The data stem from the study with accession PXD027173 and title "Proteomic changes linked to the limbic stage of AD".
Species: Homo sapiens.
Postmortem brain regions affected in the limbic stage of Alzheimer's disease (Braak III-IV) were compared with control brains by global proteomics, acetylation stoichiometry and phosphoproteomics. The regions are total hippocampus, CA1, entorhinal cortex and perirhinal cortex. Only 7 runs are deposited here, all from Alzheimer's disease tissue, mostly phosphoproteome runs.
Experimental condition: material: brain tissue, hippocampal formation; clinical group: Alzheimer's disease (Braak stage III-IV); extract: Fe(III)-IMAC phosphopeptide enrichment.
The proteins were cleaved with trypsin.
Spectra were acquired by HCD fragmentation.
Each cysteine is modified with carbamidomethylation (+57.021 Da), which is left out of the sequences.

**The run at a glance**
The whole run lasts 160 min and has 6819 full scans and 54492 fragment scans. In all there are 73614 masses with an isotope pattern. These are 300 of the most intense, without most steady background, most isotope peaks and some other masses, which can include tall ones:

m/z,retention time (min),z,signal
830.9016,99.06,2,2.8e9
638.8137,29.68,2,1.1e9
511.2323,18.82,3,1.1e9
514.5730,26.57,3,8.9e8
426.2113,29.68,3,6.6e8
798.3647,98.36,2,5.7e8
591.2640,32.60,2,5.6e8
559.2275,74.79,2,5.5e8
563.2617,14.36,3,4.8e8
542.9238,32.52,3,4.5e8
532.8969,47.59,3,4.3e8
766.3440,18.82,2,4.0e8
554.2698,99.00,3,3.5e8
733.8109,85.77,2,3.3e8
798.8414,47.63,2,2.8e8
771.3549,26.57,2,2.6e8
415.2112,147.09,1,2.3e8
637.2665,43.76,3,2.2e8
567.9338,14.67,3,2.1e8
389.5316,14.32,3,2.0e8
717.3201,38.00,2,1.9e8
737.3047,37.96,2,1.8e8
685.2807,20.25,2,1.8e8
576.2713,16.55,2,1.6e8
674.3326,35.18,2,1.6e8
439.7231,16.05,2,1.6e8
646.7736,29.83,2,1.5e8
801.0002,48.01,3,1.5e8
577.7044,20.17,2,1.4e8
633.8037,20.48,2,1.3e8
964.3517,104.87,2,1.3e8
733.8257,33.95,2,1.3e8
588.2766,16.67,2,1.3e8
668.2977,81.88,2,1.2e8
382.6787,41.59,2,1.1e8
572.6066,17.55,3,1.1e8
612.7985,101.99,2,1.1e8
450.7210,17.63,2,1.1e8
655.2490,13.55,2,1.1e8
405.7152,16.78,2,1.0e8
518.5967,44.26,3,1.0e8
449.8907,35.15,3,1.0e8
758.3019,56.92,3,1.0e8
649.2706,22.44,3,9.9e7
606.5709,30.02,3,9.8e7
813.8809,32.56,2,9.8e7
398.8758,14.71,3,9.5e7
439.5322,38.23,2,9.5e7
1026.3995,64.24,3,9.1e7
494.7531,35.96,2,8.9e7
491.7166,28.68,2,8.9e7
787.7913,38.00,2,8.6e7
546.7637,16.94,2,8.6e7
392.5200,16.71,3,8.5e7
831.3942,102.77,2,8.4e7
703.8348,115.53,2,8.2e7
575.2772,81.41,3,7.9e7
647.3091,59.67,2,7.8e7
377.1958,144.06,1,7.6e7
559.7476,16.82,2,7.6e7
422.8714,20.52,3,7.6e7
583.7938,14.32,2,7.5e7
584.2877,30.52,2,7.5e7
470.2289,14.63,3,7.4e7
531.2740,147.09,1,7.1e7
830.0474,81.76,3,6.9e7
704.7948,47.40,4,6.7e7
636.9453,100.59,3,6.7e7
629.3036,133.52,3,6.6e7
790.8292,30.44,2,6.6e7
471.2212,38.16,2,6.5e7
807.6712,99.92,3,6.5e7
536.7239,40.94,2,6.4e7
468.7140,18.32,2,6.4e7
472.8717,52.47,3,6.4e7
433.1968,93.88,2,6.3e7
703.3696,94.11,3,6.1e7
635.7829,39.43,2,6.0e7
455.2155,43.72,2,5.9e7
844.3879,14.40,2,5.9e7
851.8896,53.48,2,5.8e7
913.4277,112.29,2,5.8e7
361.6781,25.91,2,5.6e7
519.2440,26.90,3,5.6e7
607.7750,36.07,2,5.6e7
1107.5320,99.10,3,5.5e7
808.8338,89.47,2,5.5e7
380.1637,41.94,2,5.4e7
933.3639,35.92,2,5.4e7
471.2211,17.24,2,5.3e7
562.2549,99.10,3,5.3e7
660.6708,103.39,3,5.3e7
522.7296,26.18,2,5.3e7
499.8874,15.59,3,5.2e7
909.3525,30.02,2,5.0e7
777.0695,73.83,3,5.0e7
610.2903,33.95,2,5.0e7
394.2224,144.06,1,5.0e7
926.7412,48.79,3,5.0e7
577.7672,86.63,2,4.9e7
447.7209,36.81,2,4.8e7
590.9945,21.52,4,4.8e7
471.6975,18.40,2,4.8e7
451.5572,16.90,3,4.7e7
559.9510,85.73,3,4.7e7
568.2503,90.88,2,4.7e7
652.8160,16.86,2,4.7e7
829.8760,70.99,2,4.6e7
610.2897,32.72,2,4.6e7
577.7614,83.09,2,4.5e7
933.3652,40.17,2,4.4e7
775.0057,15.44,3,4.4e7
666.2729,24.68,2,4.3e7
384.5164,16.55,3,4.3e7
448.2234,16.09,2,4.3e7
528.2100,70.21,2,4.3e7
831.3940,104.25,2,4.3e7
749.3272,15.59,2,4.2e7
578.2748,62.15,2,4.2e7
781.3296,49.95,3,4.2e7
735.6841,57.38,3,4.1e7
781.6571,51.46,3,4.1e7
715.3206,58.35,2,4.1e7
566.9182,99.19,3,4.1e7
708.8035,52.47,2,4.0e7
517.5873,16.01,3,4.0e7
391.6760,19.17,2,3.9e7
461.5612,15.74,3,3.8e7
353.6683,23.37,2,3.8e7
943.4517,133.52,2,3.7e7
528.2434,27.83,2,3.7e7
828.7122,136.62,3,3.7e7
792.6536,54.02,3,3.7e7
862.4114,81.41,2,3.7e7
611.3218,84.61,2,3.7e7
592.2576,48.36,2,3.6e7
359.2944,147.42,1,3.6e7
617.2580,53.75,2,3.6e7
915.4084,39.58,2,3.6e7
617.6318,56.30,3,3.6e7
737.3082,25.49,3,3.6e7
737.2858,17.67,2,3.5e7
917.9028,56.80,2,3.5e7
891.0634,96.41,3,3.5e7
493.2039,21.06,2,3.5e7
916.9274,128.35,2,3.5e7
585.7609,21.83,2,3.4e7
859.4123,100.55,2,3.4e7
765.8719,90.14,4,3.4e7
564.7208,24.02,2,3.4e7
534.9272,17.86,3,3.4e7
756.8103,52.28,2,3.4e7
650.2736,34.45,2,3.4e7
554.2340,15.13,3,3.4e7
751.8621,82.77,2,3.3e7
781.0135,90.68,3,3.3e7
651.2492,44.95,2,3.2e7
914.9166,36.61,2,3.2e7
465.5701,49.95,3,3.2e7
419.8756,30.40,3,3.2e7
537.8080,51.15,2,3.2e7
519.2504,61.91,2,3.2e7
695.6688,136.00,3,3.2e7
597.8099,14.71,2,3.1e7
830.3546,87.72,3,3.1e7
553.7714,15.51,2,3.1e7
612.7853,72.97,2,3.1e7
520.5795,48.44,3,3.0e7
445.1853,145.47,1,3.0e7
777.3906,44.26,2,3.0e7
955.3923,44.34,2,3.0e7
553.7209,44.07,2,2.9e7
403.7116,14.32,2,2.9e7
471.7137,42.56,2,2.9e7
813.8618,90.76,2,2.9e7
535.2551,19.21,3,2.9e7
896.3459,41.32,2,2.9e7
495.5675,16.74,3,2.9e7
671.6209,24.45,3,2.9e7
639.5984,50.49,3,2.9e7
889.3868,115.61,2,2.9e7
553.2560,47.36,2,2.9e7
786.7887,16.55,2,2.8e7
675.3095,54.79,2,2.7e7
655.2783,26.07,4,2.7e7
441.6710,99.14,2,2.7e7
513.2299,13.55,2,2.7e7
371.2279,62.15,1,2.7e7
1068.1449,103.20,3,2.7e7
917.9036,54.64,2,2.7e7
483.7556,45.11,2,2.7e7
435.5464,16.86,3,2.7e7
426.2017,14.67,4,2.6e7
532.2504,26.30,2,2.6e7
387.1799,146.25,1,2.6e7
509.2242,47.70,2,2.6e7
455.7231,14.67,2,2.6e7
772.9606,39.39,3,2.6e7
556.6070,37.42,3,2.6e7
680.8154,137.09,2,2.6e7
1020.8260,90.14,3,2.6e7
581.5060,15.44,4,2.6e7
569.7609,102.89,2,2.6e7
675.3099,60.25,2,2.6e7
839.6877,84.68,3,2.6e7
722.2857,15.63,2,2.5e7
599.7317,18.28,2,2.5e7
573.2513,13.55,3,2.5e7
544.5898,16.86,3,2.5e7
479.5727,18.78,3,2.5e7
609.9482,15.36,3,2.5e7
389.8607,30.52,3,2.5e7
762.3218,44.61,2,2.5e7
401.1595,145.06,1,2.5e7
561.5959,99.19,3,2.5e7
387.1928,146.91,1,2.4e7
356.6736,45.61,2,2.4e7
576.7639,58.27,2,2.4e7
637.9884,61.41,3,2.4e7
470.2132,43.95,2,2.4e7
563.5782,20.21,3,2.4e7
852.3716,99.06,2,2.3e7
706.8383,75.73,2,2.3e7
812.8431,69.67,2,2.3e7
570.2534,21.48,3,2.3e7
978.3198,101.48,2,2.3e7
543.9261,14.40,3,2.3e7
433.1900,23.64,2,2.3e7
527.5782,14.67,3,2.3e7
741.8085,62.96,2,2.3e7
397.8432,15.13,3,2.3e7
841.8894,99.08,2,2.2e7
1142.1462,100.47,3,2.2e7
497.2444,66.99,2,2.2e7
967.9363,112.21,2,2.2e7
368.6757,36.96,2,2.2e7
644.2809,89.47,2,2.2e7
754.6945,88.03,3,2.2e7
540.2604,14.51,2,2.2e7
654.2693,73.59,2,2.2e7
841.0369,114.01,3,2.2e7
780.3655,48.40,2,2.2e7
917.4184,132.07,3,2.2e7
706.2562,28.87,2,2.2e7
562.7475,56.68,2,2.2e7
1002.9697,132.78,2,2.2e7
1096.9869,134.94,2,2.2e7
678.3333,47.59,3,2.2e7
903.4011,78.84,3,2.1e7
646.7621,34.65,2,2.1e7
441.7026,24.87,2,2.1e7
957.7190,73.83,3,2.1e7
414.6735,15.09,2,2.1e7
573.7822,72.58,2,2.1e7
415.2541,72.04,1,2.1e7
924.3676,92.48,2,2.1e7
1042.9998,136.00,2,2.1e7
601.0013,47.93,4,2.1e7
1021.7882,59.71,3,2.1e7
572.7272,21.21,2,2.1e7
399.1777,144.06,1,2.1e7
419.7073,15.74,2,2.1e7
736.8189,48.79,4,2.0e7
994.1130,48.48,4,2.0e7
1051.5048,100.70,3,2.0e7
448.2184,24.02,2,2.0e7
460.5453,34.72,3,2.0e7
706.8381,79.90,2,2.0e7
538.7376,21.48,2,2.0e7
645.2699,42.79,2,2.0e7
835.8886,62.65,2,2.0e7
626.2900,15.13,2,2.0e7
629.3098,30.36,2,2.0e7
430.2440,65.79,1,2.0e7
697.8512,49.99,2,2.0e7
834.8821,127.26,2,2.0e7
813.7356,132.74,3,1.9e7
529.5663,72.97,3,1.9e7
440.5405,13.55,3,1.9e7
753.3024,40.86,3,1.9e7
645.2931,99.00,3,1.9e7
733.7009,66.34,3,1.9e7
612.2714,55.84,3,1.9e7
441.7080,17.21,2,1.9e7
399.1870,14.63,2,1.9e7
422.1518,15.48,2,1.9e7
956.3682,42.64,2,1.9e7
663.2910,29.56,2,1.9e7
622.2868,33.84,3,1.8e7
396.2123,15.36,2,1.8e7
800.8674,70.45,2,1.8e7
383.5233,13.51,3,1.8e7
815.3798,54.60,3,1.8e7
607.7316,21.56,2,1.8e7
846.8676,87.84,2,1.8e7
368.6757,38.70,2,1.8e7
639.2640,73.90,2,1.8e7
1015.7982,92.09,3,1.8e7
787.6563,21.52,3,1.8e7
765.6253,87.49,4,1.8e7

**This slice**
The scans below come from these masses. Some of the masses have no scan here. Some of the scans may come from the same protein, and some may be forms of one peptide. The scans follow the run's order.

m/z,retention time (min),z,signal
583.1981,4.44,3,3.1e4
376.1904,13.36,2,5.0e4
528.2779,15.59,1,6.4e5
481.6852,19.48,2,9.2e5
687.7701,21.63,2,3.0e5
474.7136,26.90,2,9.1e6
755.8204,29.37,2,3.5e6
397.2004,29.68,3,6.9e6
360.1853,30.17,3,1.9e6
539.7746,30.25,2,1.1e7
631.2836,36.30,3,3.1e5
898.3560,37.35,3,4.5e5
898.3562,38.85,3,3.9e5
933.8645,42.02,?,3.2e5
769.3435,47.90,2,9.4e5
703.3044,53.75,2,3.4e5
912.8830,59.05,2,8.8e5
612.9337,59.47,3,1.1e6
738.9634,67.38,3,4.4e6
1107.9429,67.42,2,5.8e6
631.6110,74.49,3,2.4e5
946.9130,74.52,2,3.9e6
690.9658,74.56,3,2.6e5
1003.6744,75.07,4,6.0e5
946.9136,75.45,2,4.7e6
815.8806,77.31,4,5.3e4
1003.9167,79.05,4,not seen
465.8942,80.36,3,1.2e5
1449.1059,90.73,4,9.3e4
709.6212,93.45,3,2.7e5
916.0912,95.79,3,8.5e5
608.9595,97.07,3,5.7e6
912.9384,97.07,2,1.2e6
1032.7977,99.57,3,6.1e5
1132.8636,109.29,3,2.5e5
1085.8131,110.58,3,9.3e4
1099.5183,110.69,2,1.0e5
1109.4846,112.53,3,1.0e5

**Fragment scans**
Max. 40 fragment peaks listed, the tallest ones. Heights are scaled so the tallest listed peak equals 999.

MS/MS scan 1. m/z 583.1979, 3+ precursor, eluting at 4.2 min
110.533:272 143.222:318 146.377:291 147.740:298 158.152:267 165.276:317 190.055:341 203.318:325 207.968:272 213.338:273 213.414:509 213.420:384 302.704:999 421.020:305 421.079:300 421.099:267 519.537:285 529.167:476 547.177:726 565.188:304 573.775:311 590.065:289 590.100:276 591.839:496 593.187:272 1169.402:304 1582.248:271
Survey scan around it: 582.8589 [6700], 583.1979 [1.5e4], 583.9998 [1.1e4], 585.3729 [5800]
Best candidate: no confident match

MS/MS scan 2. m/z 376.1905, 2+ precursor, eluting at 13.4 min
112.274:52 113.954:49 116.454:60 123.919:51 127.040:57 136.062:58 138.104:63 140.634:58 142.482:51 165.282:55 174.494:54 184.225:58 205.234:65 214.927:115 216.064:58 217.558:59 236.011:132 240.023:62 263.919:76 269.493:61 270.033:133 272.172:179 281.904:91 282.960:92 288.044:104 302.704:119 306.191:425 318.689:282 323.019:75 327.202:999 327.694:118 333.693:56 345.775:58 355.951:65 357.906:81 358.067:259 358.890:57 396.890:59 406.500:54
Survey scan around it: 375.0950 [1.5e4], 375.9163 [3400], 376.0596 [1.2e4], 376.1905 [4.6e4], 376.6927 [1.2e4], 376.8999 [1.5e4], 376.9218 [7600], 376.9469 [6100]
Best candidate: SASSFPR
Probability correct: 60%
Other possibilities: other 40%
Annotation:
272.172	y2

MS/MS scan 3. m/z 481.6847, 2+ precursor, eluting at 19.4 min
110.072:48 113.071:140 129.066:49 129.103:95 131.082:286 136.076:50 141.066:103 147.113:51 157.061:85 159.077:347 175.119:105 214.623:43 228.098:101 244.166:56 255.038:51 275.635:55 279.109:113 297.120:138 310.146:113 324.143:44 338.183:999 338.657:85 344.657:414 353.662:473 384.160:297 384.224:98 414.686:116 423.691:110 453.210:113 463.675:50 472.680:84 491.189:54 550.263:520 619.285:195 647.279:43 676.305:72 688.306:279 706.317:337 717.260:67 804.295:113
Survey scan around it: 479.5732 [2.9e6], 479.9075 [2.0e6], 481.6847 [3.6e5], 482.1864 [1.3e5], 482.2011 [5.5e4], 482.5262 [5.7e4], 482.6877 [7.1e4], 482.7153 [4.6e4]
Best candidate: GTSS(+79.97)PDYR
Probability correct: 99%
Other possibilities: none close
Annotation:
131.082	a2
136.076	imm. Y
141.066	b2-H2O
159.077	b2
175.119	y1
228.098	b3-H2O
255.038	int. SS(+79.97)
275.635	y4^2
310.146	y5-H3PO4^2
338.183	y2
353.662	y6-H3PO4^2
453.210	y3
472.680	precursor-H2O^2
550.263	y4
619.285	y5-H3PO4
706.317	y6-H3PO4
717.260	y5
804.295	y6

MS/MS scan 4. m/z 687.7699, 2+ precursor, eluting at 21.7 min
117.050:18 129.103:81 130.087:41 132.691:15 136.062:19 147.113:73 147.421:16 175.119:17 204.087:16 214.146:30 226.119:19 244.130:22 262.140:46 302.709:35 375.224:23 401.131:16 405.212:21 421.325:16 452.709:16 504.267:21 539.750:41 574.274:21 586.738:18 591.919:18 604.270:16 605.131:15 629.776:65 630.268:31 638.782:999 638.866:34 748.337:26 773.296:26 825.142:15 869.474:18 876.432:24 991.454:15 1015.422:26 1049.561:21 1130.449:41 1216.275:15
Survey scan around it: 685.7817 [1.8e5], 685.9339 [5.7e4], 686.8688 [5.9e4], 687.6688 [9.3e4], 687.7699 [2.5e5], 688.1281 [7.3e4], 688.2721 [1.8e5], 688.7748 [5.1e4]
Best candidate: S(+79.97)ESDKEDELDK
Probability correct: 99%
Other possibilities: none close
Annotation:
129.103	y1-H2O
130.087	y1-NH3
147.113	y1
244.130	y2-H2O
262.140	y2
375.224	y3
401.131	b4-H3PO4
504.267	y4
539.750	y9^2
604.270	y10^2
638.782	precursor-H3PO4^2
748.337	y6
773.296	b7-H3PO4
876.432	y7
991.454	y8
1015.422	b9-H3PO4
1130.449	b10-H3PO4

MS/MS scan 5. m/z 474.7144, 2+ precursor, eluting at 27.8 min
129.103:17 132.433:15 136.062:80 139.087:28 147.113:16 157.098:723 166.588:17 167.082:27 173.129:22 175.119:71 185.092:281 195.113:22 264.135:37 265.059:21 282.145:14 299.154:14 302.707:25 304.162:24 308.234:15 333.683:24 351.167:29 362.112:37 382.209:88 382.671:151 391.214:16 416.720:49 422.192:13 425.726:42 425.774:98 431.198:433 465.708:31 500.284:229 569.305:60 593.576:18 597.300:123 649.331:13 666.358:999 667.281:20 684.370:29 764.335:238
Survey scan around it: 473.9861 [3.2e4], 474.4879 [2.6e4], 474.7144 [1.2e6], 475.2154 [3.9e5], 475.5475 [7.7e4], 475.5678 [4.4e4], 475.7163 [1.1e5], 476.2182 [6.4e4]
Best candidate: SPPS(+79.97)PVER
Probability correct: 99%
Other possibilities: none close
Annotation:
157.098	a2
167.082	b2-H2O
175.119	y1
185.092	b2
195.113	int. PP
264.135	b3-H2O
265.059	int. PS(+79.97)
282.145	b3
304.162	y2
333.683	y6-H3PO4^2
351.167	b4-H3PO4
362.112	int. PPS(+79.97)
382.209	y7-H3PO4^2
382.671	y6^2
422.192	y7-H2O^2
425.726	precursor-H3PO4^2
431.198	y7^2
465.708	precursor-H2O^2
500.284	y4
569.305	y5-H3PO4
666.358	y6-H3PO4
667.281	y5
764.335	y6

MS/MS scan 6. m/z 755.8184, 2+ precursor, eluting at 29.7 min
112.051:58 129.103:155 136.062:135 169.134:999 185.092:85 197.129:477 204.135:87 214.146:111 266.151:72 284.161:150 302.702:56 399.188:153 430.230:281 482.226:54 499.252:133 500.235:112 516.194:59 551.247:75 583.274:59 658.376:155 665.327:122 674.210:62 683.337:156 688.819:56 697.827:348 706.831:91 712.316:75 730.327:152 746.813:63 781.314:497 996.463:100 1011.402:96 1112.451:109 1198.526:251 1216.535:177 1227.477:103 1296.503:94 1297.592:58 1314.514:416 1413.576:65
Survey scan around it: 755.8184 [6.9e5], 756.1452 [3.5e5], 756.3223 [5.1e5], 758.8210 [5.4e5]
Best candidate: PVSDTTEPSS(+79.97)PEGK
Probability correct: 95%
Other possibilities: none close
Annotation:
129.103	y1-H2O
169.134	a2
185.092	int. PS
197.129	b2
204.135	y2
266.151	b3-H2O
284.161	b3
399.188	b4
430.230	y4
482.226	b5-H2O
499.252	y5-H3PO4
500.235	b5
583.274	b6-H2O
683.337	y7-H3PO4
706.831	precursor-H3PO4^2
712.316	b7-H2O
730.327	b7
746.813	precursor-H2O^2
781.314	y7
1011.402	y9
1112.451	y10
1216.535	y12-H3PO4
1227.477	y11
1296.503	y12-H2O
1314.514	y12
1413.576	y13

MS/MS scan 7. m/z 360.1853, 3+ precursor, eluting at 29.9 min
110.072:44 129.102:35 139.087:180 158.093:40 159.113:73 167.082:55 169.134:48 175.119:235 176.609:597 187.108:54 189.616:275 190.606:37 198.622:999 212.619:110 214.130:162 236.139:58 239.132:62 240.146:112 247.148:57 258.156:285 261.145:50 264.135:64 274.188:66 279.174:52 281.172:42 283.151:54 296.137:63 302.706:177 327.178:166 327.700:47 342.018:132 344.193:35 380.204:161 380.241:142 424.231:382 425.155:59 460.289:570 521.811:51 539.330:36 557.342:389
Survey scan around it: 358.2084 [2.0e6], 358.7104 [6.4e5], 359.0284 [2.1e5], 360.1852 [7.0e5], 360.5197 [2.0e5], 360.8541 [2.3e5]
Best candidate: RTS(+79.97)PPVSVR
Probability correct: 95%
Other possibilities: none close
Annotation:
158.093	y1-NH3
159.113	int. VS-CO
175.119	y1
187.108	int. VS
212.619	b4-H3PO4^2
240.146	b2-H2O
258.156	b2
261.145	b5-H3PO4^2
274.188	y2
279.174	y5^2
327.178	b3-H3PO4
327.700	y6^2
344.193	y3-NH3
424.231	b4-H3PO4
425.155	b3
460.289	y4
539.330	y5-H2O
557.342	y5

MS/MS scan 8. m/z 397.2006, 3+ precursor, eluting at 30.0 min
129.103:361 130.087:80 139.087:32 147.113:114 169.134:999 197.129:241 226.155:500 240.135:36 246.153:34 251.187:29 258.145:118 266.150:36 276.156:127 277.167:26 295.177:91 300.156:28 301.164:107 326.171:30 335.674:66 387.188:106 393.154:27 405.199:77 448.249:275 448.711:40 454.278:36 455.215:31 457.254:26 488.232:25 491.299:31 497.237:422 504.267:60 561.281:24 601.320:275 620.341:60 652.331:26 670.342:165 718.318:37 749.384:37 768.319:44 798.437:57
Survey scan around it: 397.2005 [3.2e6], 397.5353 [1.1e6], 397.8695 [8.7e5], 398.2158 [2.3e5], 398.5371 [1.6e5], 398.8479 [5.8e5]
Best candidate: LKETEKS(+79.97)FK
Probability correct: 95%
Other possibilities: none close
Annotation:
129.103	y1-H2O
130.087	y1-NH3
147.113	y1
246.153	y4-H3PO4^2
301.164	b5^2
448.711	b7^2
491.299	y4-H3PO4
601.320	b5
620.341	y5-H3PO4
718.318	y5
798.437	b7-H3PO4

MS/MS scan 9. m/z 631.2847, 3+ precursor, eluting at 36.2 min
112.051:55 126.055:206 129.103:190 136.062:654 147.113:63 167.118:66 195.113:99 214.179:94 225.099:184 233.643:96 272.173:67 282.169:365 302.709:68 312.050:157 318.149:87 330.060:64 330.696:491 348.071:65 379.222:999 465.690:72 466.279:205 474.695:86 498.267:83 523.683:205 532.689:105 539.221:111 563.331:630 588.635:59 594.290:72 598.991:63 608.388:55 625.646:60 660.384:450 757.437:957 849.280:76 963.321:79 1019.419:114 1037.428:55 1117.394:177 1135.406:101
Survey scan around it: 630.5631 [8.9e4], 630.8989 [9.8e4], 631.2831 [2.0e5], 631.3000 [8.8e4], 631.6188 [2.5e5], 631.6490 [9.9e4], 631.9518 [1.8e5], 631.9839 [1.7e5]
Best candidate: SHSGTS(+79.97)PDNTAPPPPPPR
Probability correct: 65%
Other possibilities: SHS(+79.97)GTSPDNTAPPPPPPR 15%; SHSGT(+79.97)SPDNTAPPPPPPR 15%
The peaks do not settle the modification site.
Annotation (top candidate):
167.118	int. PP-CO
195.113	int. PP
225.099	b2
233.643	y4^2
272.173	y2
282.169	y5^2
330.696	y6^2
379.222	y7^2
466.279	y4
523.683	b10-H2O^2
532.689	b10^2
539.221	b6-H3PO4
563.331	y5
660.384	y6
757.437	y7
849.280	b8
963.321	b9
1037.428	b11-H3PO4
1117.394	b11-H2O
1135.406	b11

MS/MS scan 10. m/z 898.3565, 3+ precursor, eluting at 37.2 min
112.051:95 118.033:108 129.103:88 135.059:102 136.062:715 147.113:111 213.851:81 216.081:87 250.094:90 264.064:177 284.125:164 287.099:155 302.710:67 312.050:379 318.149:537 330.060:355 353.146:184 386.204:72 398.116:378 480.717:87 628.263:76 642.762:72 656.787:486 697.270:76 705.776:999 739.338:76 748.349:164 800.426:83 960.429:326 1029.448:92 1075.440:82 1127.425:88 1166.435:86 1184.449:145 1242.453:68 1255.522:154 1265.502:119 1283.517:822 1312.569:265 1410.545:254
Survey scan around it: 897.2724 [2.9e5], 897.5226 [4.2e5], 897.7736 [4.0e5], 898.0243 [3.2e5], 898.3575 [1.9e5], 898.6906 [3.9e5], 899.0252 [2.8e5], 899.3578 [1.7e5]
Best candidate: GGGDEESGEHTQVPADS(+79.97)PDSQEEQK
Probability correct: 90%
Other possibilities: none close
Annotation:
129.103	y1-H2O
147.113	y1
284.125	int. PAD
287.099	b4
386.204	y3-H2O
480.717	y8^2
656.787	y12-H3PO4^2
705.776	y12^2
748.349	y6
960.429	y8
1029.448	y9-H3PO4
1127.425	y9
1166.435	b12-H2O
1184.449	b12
1242.453	y10
1255.522	a13
1265.502	b13-H2O
1283.517	b13
1312.569	y12-H3PO4
1410.545	y12

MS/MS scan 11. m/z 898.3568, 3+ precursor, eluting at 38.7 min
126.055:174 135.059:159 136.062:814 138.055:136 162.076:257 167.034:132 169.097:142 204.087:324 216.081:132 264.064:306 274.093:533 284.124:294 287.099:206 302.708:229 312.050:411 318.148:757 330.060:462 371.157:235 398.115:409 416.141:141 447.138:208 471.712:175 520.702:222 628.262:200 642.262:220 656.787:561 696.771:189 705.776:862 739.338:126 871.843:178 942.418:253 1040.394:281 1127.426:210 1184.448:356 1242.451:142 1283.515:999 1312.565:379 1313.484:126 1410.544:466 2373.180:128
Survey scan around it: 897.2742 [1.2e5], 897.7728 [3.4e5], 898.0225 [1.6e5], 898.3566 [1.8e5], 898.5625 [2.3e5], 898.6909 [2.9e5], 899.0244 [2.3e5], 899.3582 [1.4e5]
Same precursor as scan 10, but 2 min later. A modification may sit on another residue here, which would move the fragments between the two sites. Shared peaks include scan 10's b4, b12, b13, y9, y10, y12 and y12^2.
Best candidate: GGGDEESGEHTQVPADSPDS(+79.97)QEEQK
Probability correct: 90%
Other possibilities: none close
Annotation:
169.097	int. PA
284.124	int. PAD
287.099	b4
371.157	int. PADS
416.141	b5
471.712	y8-H3PO4^2
520.702	y8^2
642.262	b13^2
656.787	y12-H3PO4^2
696.771	y12-H2O^2
705.776	y12^2
942.418	y8-H3PO4
1040.394	y8
1127.426	y9
1184.448	b12
1242.451	y10
1283.515	b13
1312.565	y12-H3PO4
1313.484	y11
1410.544	y12

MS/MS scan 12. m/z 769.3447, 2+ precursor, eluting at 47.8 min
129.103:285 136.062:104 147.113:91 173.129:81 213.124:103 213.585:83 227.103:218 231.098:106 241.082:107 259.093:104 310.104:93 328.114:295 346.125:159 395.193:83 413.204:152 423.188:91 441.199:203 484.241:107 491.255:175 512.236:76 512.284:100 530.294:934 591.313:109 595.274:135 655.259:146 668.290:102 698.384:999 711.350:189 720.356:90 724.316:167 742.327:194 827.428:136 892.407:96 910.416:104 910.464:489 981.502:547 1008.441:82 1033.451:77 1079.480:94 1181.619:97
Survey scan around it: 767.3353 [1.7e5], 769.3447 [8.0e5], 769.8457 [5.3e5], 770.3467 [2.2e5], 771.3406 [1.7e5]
Best candidate: EESLAT(+79.97)EPAPGTQK
Probability correct: 99%
Other possibilities: none close
Annotation:
129.103	y1-H2O
147.113	y1
227.103	int. EP
231.098	a2
241.082	b2-H2O
259.093	b2
328.114	b3-H2O
346.125	b3
395.193	int. EPAP
441.199	b4-H2O
491.255	y10-H3PO4^2
512.236	b5-H2O
512.284	y5-H2O
530.294	y5
591.313	y12-H3PO4^2
698.384	y7
720.356	precursor-H3PO4^2
742.327	b7-H3PO4
827.428	y8
910.416	b9-H3PO4
910.464	y9-H3PO4
981.502	y10-H3PO4
1008.441	y9
1079.480	y10
1181.619	y12-H3PO4

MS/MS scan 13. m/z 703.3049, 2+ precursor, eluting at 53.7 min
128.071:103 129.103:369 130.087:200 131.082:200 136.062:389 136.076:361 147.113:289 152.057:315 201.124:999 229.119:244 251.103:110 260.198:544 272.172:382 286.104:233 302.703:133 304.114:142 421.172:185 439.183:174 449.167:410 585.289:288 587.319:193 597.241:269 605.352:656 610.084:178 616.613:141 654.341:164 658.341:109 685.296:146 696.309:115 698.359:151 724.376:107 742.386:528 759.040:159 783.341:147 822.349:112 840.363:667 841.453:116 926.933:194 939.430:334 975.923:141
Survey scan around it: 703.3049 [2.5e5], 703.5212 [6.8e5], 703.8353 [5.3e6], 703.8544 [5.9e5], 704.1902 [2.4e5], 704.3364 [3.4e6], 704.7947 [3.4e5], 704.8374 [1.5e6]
Best candidate: ESSYVGSVGTS(+79.97)PR
Probability correct: 95%
Other possibilities: none close
Annotation:
136.076	imm. Y
272.172	y2
286.104	b3-H2O
304.114	b3
449.167	b4-H2O
597.241	y5
696.309	y6
742.386	y8-H3PO4
783.341	y7
822.349	y8-H2O
840.363	y8
841.453	y9-H3PO4
939.430	y9

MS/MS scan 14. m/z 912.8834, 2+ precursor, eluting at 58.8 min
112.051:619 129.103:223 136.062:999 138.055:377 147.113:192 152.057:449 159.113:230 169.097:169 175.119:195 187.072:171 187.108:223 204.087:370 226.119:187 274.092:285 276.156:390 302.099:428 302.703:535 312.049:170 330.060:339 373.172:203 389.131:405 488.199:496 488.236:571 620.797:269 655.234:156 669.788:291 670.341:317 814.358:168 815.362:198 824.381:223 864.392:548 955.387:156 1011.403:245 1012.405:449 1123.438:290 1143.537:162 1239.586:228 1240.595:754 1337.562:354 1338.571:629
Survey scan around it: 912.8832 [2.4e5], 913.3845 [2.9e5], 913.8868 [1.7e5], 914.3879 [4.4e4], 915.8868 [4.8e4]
Best candidate: VSGEDPTQGADLS(+79.97)PDEK
Probability correct: 99%
Other possibilities: none close
Annotation:
129.103	y1-H2O
147.113	y1
159.113	a2
169.097	b2-H2O
187.108	b2
226.119	b3-H2O
276.156	y2
302.099	int. GED
373.172	b4
389.131	int. SGED
488.199	b5
488.236	y4
655.234	y5
670.341	y6-H3PO4
814.358	b8
1011.403	y9
1239.586	y12-H3PO4
1337.562	y12

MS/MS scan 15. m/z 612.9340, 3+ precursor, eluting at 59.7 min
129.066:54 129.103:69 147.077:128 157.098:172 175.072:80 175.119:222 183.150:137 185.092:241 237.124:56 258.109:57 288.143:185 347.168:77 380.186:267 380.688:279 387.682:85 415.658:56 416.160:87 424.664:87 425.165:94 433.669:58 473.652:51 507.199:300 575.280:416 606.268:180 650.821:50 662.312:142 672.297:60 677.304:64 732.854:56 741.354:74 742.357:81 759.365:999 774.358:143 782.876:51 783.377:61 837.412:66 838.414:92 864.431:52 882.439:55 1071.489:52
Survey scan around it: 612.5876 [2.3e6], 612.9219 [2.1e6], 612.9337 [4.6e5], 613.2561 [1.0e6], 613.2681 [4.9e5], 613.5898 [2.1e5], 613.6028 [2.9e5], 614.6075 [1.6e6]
Best candidate: SSTYTKLS(+79.97)DPAVCGDR
Probability correct: 90%
Other possibilities: none close
Annotation:
147.077	a2
175.072	b2
175.119	y1
258.109	b3-H2O
347.168	y3
387.682	y7^2
507.199	y4
606.268	y5
650.821	y12-H3PO4^2
677.304	y6
774.358	y7
782.876	y14-H3PO4^2
783.377	y14-H3PO4^2 13C
1071.489	y10-H3PO4

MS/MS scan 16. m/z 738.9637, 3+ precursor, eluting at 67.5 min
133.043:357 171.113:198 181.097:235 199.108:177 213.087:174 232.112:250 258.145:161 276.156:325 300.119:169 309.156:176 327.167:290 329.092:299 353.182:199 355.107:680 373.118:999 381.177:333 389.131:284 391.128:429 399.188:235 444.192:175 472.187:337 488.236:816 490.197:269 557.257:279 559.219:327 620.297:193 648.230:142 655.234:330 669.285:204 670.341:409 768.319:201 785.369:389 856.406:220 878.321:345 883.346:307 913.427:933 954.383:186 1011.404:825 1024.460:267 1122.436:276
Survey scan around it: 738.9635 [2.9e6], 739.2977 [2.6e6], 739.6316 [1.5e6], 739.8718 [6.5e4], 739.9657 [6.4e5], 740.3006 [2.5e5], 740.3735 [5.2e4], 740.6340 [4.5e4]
Against scan 14, the neutral mass is about 390.12 Da heavier. Shared peaks include scan 14's y2, y4, y5 and y9. Shifted by that mass: that scan's b5 to 878.321 (b8 here).
Best candidate: ETCVSGEDPTQGADLS(+79.97)PDEK
Probability correct: 99%
Other possibilities: none close
Annotation:
133.043	imm. C(cam)
171.113	int. PT-CO
181.097	int. PT-H2O
199.108	int. PT
213.087	b2-H2O
258.145	y2-H2O
276.156	y2
309.156	int. PTQ-H2O
327.167	int. PTQ
373.118	b3-H2O
389.131	int. SGED
391.128	b3
472.187	b4-H2O
488.236	y4
490.197	b4
557.257	y5-H3PO4
559.219	b5-H2O
620.297	y12-H3PO4^2
655.234	y5
669.285	y12^2
670.341	y6-H3PO4
768.319	y6
785.369	y7-H3PO4
856.406	y8-H3PO4
878.321	b8
883.346	y7
913.427	y9-H3PO4
954.383	y8
1011.404	y9
1122.436	y10-NH3

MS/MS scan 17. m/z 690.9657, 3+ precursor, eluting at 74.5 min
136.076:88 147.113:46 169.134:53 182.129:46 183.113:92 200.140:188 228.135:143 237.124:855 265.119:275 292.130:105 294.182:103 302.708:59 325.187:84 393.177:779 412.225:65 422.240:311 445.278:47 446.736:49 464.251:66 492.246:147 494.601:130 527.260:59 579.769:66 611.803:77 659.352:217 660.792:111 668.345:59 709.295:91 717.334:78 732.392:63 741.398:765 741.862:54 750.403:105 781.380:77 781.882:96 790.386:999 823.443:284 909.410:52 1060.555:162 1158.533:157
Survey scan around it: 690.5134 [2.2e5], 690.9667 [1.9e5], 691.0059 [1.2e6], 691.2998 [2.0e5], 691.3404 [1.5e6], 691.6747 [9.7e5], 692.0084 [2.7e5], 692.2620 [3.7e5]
Best candidate: TAQDPGIS(+79.97)PSQSLCAESSR
Probability correct: 45%
Other possibilities: TAQDPGISPS(+79.97)QSLCAESSR 10%; T(+79.97)AQDPGISPSQSLCAESSR 5%; other 40%
The peaks do not settle the modification site.
Annotation (top candidate):
709.295	y6
909.410	y8

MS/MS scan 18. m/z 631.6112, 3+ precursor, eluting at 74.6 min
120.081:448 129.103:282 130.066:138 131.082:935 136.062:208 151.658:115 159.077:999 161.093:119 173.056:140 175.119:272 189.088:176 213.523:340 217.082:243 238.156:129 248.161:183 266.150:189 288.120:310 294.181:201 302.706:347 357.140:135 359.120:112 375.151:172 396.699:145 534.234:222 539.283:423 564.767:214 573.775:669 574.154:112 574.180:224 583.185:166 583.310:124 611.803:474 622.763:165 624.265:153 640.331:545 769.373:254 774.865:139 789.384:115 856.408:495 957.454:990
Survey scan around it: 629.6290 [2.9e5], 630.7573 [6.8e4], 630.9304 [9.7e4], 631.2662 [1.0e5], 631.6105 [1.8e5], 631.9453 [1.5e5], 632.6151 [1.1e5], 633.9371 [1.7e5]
Best candidate: SAESPTS(+79.97)PVTSETGSTFK
Probability correct: 95%
Other possibilities: none close
Annotation:
120.081	imm. F
129.103	y1-H2O
131.082	a2
159.077	b2
161.093	int. TS-CO
189.088	int. TS
217.082	int. ES
288.120	b3
294.181	y2
357.140	b4-H2O
375.151	b4
539.283	y5
611.803	y12-H3PO4^2
640.331	y6
769.373	y7
856.408	y8
957.454	y9

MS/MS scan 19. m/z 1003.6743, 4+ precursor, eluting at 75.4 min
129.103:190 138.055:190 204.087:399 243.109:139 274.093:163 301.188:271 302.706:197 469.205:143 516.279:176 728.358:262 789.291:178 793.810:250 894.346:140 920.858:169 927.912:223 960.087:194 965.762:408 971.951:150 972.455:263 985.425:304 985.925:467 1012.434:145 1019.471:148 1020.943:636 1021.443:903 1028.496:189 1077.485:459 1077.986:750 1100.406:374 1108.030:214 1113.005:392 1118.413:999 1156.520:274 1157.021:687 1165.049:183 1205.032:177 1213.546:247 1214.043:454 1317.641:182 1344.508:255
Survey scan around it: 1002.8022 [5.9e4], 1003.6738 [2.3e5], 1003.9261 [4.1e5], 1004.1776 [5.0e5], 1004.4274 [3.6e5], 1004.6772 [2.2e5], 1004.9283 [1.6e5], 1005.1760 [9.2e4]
Best candidate: EDEKGDDVDDPENQNSALADTDASGGLTKES(+79.97)PDTNGPK
Probability correct: 75%
Other possibilities: EDEKGDDVDDPENQNSALADTDAS(+79.97)GGLTKESPDTNGPK 5%; EDEKGDDVDDPENQNSALADTDASGGLT(+79.97)KESPDTNGPK 5%; other 15%
The peaks do not settle the modification site.
Annotation (top candidate):
129.103	y1-H2O
243.109	int. NQ
301.188	y3
469.205	int. PENQ
516.279	y5
728.358	y7
789.291	b7
793.810	b14^2
894.346	b16^2
920.858	b17-H2O^2
927.912	y18^2
971.951	y20-H3PO4^2
972.455	y20-H3PO4^2 13C
985.425	y19^2
985.925	y19^2 13C
1012.434	y20-NH3^2
1020.943	y20^2
1021.443	y20^2 13C
1028.496	y21-H3PO4^2
1077.485	y21^2
1077.986	y21^2 13C
1100.406	b10-H2O
1113.005	y22^2
1118.413	b10
1156.520	y23^2
1157.021	y23^2 13C
1205.032	y24-NH3^2
1213.546	y24^2
1214.043	y24^2 13C
1344.508	b12

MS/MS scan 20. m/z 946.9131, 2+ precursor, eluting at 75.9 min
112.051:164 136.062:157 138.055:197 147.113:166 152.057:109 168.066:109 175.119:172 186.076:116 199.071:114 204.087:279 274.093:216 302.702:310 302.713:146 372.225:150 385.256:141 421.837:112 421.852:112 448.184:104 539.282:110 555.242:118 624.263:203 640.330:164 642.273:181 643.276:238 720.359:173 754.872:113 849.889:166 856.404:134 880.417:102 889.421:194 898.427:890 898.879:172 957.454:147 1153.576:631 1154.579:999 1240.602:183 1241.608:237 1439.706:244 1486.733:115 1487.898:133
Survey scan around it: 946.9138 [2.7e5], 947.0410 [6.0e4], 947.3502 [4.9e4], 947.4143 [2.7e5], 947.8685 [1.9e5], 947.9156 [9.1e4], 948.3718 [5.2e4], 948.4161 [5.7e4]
The same neutral mass as scan 18, in a different charge state. A modification may sit on another residue here, which would move the fragments between the two sites. Recurring here: that scan's y5, y6, y8 and y9.
Best candidate: SAES(+79.97)PTSPVTSETGSTFK
Probability correct: 80%
Other possibilities: S(+79.97)AESPTSPVTSETGSTFK 10%
The peaks do not settle the modification site.
Annotation (top candidate):
147.113	y1
539.282	y5
555.242	b6-H3PO4
640.330	y6
642.273	b7-H3PO4
856.404	y8
957.454	y9
1153.576	y11
1240.602	y12
1241.608	y12 13C

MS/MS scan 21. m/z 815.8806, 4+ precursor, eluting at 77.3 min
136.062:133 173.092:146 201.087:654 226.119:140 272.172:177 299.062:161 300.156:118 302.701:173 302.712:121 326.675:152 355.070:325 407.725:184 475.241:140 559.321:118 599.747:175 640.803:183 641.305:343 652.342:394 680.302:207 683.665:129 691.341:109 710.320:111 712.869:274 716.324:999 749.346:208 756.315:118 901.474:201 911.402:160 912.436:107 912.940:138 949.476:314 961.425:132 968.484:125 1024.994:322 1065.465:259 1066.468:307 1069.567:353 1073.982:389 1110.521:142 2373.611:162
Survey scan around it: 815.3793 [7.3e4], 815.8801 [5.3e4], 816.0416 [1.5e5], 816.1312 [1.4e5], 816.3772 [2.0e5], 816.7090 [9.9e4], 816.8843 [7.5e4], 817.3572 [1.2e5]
Best candidate: KAS(+79.97)VVDPSTESSPAPQEGSEQPASPASPLSSR
Probability correct: 55%
Other possibilities: other 45%
Annotation:
407.725	y8^2
559.321	y5
680.302	b6
901.474	y9
912.940	y18^2
1069.567	y11

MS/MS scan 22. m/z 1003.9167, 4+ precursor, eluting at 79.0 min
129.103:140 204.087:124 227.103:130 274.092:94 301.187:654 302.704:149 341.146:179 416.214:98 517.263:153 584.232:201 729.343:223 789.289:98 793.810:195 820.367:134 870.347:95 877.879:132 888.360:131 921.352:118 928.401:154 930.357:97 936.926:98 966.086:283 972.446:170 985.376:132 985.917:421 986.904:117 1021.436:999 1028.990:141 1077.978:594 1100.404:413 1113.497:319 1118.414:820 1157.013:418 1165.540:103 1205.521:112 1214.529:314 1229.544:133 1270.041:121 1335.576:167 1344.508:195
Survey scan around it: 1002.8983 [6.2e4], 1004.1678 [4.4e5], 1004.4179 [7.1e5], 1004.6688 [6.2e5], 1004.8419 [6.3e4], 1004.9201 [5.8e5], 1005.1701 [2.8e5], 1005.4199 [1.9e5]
Best candidate: EDEKGDDVDDPENQNS(+79.97)ALADTDASGGLTKESPDTN(+0.98)GPK
Probability correct: 90%
Other possibilities: none close
Annotation:
129.103	y1-H2O
227.103	int. PE
301.187	y3
341.146	int. PEN
416.214	y4
517.263	y5
729.343	y7
789.289	b7
793.810	b14^2
870.347	b8-H2O
888.360	b8
936.926	y19-H2O^2
972.446	y20-H2O^2
985.376	b9-H2O
1028.990	y21-H2O^2
1100.404	b10-H2O
1118.414	b10
1157.013	y23^2
1205.521	y24-NH3^2
1344.508	b12

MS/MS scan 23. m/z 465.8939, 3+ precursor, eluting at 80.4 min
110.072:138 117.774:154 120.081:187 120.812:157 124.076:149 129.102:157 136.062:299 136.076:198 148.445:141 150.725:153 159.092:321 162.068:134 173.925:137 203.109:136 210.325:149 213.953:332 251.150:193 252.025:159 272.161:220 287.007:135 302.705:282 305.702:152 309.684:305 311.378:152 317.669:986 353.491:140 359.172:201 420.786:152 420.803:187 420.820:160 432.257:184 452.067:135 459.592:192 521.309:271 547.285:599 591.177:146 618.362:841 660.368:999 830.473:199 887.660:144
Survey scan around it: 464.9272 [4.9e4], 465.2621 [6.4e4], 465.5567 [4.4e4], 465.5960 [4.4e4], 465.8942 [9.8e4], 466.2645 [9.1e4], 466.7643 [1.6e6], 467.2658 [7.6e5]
Best candidate: LHSSS(+79.97)SVPNFLK
Probability correct: 25%
Other possibilities: LHS(+79.97)SSSVPNFLK 25%; LHSSSS(+79.97)VPNFLK 20%; LHSS(+79.97)SSVPNFLK 20%
The peaks do not settle the modification site.
Annotation (top candidate):
110.072	imm. H
120.081	imm. F
129.102	y1-H2O
251.150	b2
309.684	y5^2
521.309	y4
618.362	y5

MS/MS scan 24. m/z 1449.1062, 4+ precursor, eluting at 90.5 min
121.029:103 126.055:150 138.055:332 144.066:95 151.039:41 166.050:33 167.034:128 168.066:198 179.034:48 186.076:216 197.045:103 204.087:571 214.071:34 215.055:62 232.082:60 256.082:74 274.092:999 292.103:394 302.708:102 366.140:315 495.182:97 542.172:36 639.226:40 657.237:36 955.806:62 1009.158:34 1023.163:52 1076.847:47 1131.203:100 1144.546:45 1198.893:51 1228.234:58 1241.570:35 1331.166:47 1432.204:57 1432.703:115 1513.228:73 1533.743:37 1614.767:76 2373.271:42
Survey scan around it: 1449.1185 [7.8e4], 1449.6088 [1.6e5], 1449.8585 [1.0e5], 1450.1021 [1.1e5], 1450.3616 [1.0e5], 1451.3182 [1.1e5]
Best candidate: no reliable match

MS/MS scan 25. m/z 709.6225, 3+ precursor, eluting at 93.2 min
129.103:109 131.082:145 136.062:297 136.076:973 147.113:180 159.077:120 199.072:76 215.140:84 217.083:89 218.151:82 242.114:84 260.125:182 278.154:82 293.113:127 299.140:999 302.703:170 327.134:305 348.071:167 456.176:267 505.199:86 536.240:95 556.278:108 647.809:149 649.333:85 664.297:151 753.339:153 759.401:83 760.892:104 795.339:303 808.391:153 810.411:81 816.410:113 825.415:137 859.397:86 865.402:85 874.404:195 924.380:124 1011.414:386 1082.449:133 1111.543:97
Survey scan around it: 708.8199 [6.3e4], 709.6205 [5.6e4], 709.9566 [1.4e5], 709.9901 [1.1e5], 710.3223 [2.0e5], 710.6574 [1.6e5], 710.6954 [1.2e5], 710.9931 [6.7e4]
Best candidate: SATLSS(+79.97)TESTASEMQEEMK
Probability correct: 35%
Other possibilities: SATLS(+79.97)STESTASEMQEEMK 30%; SATLSSTES(+79.97)TASEMQEEMK 15%; SATLSST(+79.97)ESTASEMQEEMK 15%
The peaks do not settle the modification site.
Annotation (top candidate):
129.103	y1-H2O
131.082	a2
147.113	y1
159.077	b2
242.114	b3-H2O
260.125	b3
278.154	y2
536.240	y4
664.297	y5
795.339	y6
924.380	y7
1011.414	y8
1082.449	y9

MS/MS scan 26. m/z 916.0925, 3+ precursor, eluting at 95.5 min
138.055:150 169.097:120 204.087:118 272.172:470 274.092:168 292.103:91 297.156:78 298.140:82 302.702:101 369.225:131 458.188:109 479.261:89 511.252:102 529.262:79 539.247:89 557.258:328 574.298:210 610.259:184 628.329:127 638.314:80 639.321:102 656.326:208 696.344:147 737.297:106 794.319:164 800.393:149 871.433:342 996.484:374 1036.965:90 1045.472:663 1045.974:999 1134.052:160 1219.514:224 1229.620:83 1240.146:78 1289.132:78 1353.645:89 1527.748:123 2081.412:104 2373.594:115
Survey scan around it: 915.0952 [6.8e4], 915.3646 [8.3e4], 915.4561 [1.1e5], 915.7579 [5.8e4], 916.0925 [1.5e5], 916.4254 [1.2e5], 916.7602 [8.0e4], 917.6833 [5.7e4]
Best candidate: GVADDVVPPGPGPAPEAPAQEGPGSGS(+79.97)PR at M+1
Probability correct: 85%
Other possibilities: GVADDVVPPGPGPAPEAPAQEGPGS(+79.97)GSPR at M+1 5%
The peaks do not settle the modification site.
Annotation (top candidate):
169.097	int. PA
272.172	y2
297.156	int. PAQ
298.140	int. APE
458.188	b5
529.262	a6
539.247	b6-H2O
557.258	b6
610.259	y12^2
628.329	a7
638.314	b7-H2O
639.321	y7-H3PO4
656.326	b7
696.344	y8-H3PO4
737.297	y7
794.319	y8
996.484	y22-H3PO4^2
1036.965	y22-NH3^2
1045.472	y22^2
1045.974	y22^2 13C
1219.514	y12
1229.620	b14

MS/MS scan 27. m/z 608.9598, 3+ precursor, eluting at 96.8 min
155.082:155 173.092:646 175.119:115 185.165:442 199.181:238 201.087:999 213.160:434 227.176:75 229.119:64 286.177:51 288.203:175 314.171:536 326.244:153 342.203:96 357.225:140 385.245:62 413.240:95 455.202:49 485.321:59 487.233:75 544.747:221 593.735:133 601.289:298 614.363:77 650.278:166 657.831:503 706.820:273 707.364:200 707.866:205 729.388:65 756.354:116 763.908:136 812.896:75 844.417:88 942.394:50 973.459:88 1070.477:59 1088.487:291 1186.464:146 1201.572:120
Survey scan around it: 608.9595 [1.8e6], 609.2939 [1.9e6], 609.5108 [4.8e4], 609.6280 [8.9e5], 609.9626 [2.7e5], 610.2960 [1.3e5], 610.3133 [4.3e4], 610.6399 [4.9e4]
Best candidate: AELVLIDEDDEKS(+79.97)LR
Probability correct: 99%
Other possibilities: none close
Annotation:
173.092	a2
175.119	y1
185.165	int. LV-CO
199.181	int. LI-CO
201.087	b2
213.160	int. LV
227.176	int. LI
229.119	int. ID
286.177	a3
288.203	y2
314.171	b3
326.244	int. LVL
342.203	int. ELV
357.225	y3-H3PO4
385.245	a4
413.240	b4
455.202	y3
485.321	y4-H3PO4
487.233	y8-H3PO4^2
544.747	y9-H3PO4^2
593.735	y9^2
601.289	y10-H3PO4^2
614.363	y5-H3PO4
650.278	y10^2
657.831	y11-H3PO4^2
706.820	y11^2
707.364	y12-H3PO4^2
707.866	y12-H3PO4^2 13C
729.388	y6-H3PO4
756.354	y12^2
763.908	y13-H3PO4^2
812.896	y13^2
844.417	y7-H3PO4
942.394	y7
973.459	y8-H3PO4
1088.487	y9-H3PO4
1186.464	y9
1201.572	y10-H3PO4

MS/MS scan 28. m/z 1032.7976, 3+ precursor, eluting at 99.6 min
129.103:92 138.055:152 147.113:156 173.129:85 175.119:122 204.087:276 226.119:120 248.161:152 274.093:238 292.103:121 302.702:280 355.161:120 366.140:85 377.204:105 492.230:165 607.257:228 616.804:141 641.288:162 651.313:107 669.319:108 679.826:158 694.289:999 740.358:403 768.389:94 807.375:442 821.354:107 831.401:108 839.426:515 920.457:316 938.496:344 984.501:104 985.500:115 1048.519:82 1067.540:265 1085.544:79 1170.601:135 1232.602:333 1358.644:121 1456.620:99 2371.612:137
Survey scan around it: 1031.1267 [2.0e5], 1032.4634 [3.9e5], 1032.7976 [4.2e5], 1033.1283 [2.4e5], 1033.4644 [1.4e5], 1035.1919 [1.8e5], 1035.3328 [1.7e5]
Best candidate: APQESQVVVEGGSGEGQGS(+79.97)PSQLLSDDETK at M+1
Probability correct: 99%
Other possibilities: none close
Annotation:
129.103	y1-H2O
147.113	y1
226.119	int. PQ
248.161	y2
355.161	int. PQE
377.204	y3
492.230	y4
607.257	y5
616.804	y11^2
641.288	b6
651.313	y12-H3PO4^2
669.319	int. PQESQV
679.826	y13-H3PO4^2
694.289	y6
740.358	b7
807.375	y7
821.354	y15^2
839.426	b8
920.457	y8
938.496	b9
1048.519	y9
1067.540	b10
1232.602	y11
1358.644	y13-H3PO4
1456.620	y13

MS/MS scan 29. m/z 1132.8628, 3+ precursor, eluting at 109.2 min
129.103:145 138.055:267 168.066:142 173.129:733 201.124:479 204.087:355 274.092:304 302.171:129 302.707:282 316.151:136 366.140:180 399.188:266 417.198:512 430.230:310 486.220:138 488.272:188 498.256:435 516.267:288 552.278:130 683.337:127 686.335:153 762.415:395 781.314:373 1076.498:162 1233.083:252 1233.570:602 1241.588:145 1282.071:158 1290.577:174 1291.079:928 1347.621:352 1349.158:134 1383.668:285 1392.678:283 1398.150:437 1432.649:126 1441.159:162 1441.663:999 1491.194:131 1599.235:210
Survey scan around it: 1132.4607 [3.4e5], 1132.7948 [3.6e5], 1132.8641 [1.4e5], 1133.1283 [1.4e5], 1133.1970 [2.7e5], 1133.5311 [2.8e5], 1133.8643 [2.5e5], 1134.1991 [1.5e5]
Best candidate: TVTDVSTIDGNAAELVSGRPVSDTTEPSS(+79.97)PEGK
Probability correct: 75%
Other possibilities: TVTDVSTIDGNAAELVSGRPVSDTTEPS(+79.97)SPEGK 15%
The peaks do not settle the modification site.
Annotation (top candidate):
129.103	y1-H2O
173.129	a2
201.124	b2
302.171	b3
316.151	y3-NH3
399.188	b4-H2O
417.198	b4
430.230	y4
488.272	a5
498.256	b5-H2O
516.267	b5
683.337	y7-H3PO4
686.335	b7-H2O
781.314	y7
1076.498	y20^2
1241.588	y25-H3PO4^2
1282.071	y25-NH3^2
1290.577	y25^2
1432.649	y28-NH3^2
1441.159	y28^2

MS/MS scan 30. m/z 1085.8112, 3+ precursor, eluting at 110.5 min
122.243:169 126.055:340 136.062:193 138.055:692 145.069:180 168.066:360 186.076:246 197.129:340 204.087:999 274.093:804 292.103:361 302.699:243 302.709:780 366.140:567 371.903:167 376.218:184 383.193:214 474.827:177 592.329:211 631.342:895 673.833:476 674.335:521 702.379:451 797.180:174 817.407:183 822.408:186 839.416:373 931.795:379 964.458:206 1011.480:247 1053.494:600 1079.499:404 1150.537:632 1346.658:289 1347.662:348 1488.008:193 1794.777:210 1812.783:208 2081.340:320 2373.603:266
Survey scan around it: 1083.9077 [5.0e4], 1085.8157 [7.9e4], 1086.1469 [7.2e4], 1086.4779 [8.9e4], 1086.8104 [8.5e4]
Best candidate: IPPDSVETPTDSETDGST(+79.97)PVADFDAPGTTQK
Probability correct: 25%
Other possibilities: IPPDSVETPTDS(+79.97)ETDGSTPVADFDAPGTTQK 20%; IPPDSVETPTDSETDGS(+79.97)TPVADFDAPGTTQK 15%; IPPDSVETPTDSET(+79.97)DGSTPVADFDAPGTTQK 10%; other 30%
The peaks do not settle the modification site.
Annotation (top candidate):
376.218	y3
383.193	int. PVAD
631.342	y6
673.833	y13^2
674.335	y13^2 13C
702.379	y7
817.407	y8
839.416	b8
1079.499	y10
1150.537	y11
1346.658	y13
1347.662	y13 13C

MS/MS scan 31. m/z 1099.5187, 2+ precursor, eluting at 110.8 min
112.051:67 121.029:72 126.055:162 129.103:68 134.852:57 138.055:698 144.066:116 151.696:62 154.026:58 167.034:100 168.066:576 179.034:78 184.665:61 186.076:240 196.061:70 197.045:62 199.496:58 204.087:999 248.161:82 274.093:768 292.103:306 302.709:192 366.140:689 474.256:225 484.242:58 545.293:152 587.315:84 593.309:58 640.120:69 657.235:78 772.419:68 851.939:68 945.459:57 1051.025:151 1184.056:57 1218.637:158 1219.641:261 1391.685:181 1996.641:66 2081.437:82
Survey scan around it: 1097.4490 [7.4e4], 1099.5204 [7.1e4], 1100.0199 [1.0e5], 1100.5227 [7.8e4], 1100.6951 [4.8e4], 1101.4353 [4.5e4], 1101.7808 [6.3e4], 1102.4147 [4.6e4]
Best candidate: SLES(+79.97)PTLGDPSYVQVAPETK
Probability correct: 45%
Other possibilities: S(+79.97)LESPTLGDPSYVQVAPETK 35%; SLESPT(+79.97)LGDPSYVQVAPETK 5%
The peaks do not settle the modification site.
Annotation (top candidate):
129.103	y1-H2O
248.161	y2
474.256	y4
545.293	y5
772.419	y7
1218.637	y11

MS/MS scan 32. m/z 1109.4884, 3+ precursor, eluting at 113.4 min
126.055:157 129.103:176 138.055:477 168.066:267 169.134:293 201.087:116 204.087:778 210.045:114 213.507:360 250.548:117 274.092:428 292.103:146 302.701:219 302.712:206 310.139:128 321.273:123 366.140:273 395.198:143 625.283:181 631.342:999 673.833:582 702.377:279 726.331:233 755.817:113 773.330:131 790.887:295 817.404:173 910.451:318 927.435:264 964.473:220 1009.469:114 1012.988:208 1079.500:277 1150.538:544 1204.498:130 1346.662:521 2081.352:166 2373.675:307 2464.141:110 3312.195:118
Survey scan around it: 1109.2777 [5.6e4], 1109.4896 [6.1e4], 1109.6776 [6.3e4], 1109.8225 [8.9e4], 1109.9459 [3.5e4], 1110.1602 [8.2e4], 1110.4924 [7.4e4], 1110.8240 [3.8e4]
Best candidate: AIPPDSVETPTDS(+79.97)ETDGSTPVADFDAPGTTQK
Probability correct: 25%
Other possibilities: AIPPDSVETPTDSETDGST(+79.97)PVADFDAPGTTQK 20%; AIPPDSVETPTDSETDGS(+79.97)TPVADFDAPGTTQK 15%; AIPPDSVETPT(+79.97)DSETDGSTPVADFDAPGTTQK 15%; other 25%
The peaks do not settle the modification site.
Annotation (top candidate):
129.103	y1-H2O
310.139	int. PPD
625.283	int. PPDSVE
631.342	y6
673.833	y13^2
702.377	y7
817.404	y8
910.451	b9
964.473	y9
1079.500	y10
1150.538	y11
1346.662	y13

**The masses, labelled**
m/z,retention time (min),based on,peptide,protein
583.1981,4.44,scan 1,unassigned,-
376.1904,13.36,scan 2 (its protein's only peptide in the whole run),SASSFPR (uncertain),"SPATA31D1 (or a close relative), if the peptide is right (rests on one peptide)"
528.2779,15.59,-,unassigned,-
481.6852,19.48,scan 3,GTSS(+79.97)PDYR,TBC1D9B
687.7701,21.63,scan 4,S(+79.97)ESDKEDELDK,AKAP12
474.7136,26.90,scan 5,SPPS(+79.97)PVER,AKAP12
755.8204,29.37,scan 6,PVSDTTEPSS(+79.97)PEGK,PALM2AKAP2 (or a close relative)
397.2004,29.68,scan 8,LKETEKS(+79.97)FK,PALM2AKAP2 (or a close relative)
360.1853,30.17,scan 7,RTS(+79.97)PPVSVR,SNPH
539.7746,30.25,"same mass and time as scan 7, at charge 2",RTS(+79.97)PPVSVR,SNPH
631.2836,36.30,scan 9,SHSGTS(+79.97)PDNTAPPPPPPR (site uncertain),REPS1
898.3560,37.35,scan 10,GGGDEESGEHTQVPADS(+79.97)PDSQEEQK,AKAP12
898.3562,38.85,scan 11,GGGDEESGEHTQVPADSPDS(+79.97)QEEQK,AKAP12
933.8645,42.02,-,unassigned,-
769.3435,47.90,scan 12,EESLAT(+79.97)EPAPGTQK,PALM2AKAP2 (or a close relative)
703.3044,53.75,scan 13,ESSYVGSVGTS(+79.97)PR,FRMPD3
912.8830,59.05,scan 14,VSGEDPTQGADLS(+79.97)PDEK,AKAP12
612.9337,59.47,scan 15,SSTYTKLS(+79.97)DPAVCGDR,SNPH
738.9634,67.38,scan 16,ETCVSGEDPTQGADLS(+79.97)PDEK,AKAP12
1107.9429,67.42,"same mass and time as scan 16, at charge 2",ETCVSGEDPTQGADLS(+79.97)PDEK,AKAP12
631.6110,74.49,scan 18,SAESPTS(+79.97)PVTSETGSTFK,AKAP12
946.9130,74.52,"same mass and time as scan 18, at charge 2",SAESPTS(+79.97)PVTSETGSTFK,AKAP12
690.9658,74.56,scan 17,TAQDPGIS(+79.97)PSQSLCAESSR (only a guess),"CCM2, if the peptide is right"
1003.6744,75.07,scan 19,EDEKGDDVDDPENQNSALADTDASGGLTKES(+79.97)PDTNGPK (site uncertain),AKAP12
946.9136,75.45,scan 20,SAES(+79.97)PTSPVTSETGSTFK (site uncertain),AKAP12
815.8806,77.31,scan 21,KAS(+79.97)VVDPSTESSPAPQEGSEQPASPASPLSSR (uncertain),"TBC1D9B, if the peptide is right"
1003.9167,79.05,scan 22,EDEKGDDVDDPENQNS(+79.97)ALADTDASGGLTKESPDTN(+0.98)GPK,AKAP12
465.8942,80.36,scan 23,LHSSS(+79.97)SVPNFLK (site uncertain),TBC1D1
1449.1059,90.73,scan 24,unassigned,-
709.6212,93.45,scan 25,SATLSS(+79.97)TESTASEMQEEMK (site uncertain),AKAP12
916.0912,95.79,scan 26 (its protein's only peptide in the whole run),GVADDVVPPGPGPAPEAPAQEGPGSGS(+79.97)PR at M+1 (site uncertain),PLCH2 (or a close relative) (rests on one peptide)
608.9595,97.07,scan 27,AELVLIDEDDEKS(+79.97)LR,PALM2AKAP2 (or a close relative)
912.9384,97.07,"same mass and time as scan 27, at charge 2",AELVLIDEDDEKS(+79.97)LR,PALM2AKAP2 (or a close relative)
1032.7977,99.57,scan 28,APQESQVVVEGGSGEGQGS(+79.97)PSQLLSDDETK at M+1,TBC1D9B
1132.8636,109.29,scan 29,TVTDVSTIDGNAAELVSGRPVSDTTEPSS(+79.97)PEGK (site uncertain),PALM2AKAP2 (or a close relative)
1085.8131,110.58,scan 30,IPPDSVETPTDSETDGST(+79.97)PVADFDAPGTTQK (only a guess),"AKAP12, if the peptide is right"
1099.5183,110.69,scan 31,SLES(+79.97)PTLGDPSYVQVAPETK (site uncertain),FRMPD3
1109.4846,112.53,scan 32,AIPPDSVETPTDS(+79.97)ETDGSTPVADFDAPGTTQK (only a guess),"AKAP12, if the peptide is right"

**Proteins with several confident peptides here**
- Scans 3 and 28: 2 peptides of TBC1 domain family member 9B (TBC1D9B, Q66K14). These scans cover residues 992-999 and 1120-1149 of its 1250 residues. Scan 21 may belong here too.
- Scans 4, 5, 10, 11, 14, 16, 18, 19, 20, 22 and 25: 8 peptides of A-kinase anchor protein 12 (AKAP12, Q02952). These scans cover residues 280-297, 468-487, 538-562, 627-637, 640-658, 1328-1335 and 1697-1734 of its 1782 residues. Scans 30 and 32 may belong here too.
- Scans 6, 8, 12, 27 and 29: 5 peptides of Isoform 6 of PALM2-AKAP2 fusion protein (PALM2AKAP2, Q9Y2D5-8). These scans cover residues 112-120, 338-352 and 355-401 of its 411 residues. Each could also come from a close relative.
- Scans 7 and 15: 2 peptides of Syntaphilin (SNPH, O15079). These scans cover residues 18-26 and 212-227 of its 494 residues.
- Scans 13 and 31: 2 peptides of FERM and PDZ domain-containing protein 3 (FRMPD3, Q5JV73). These scans cover residues 499-511 and 1442-1461 of its 1777 residues.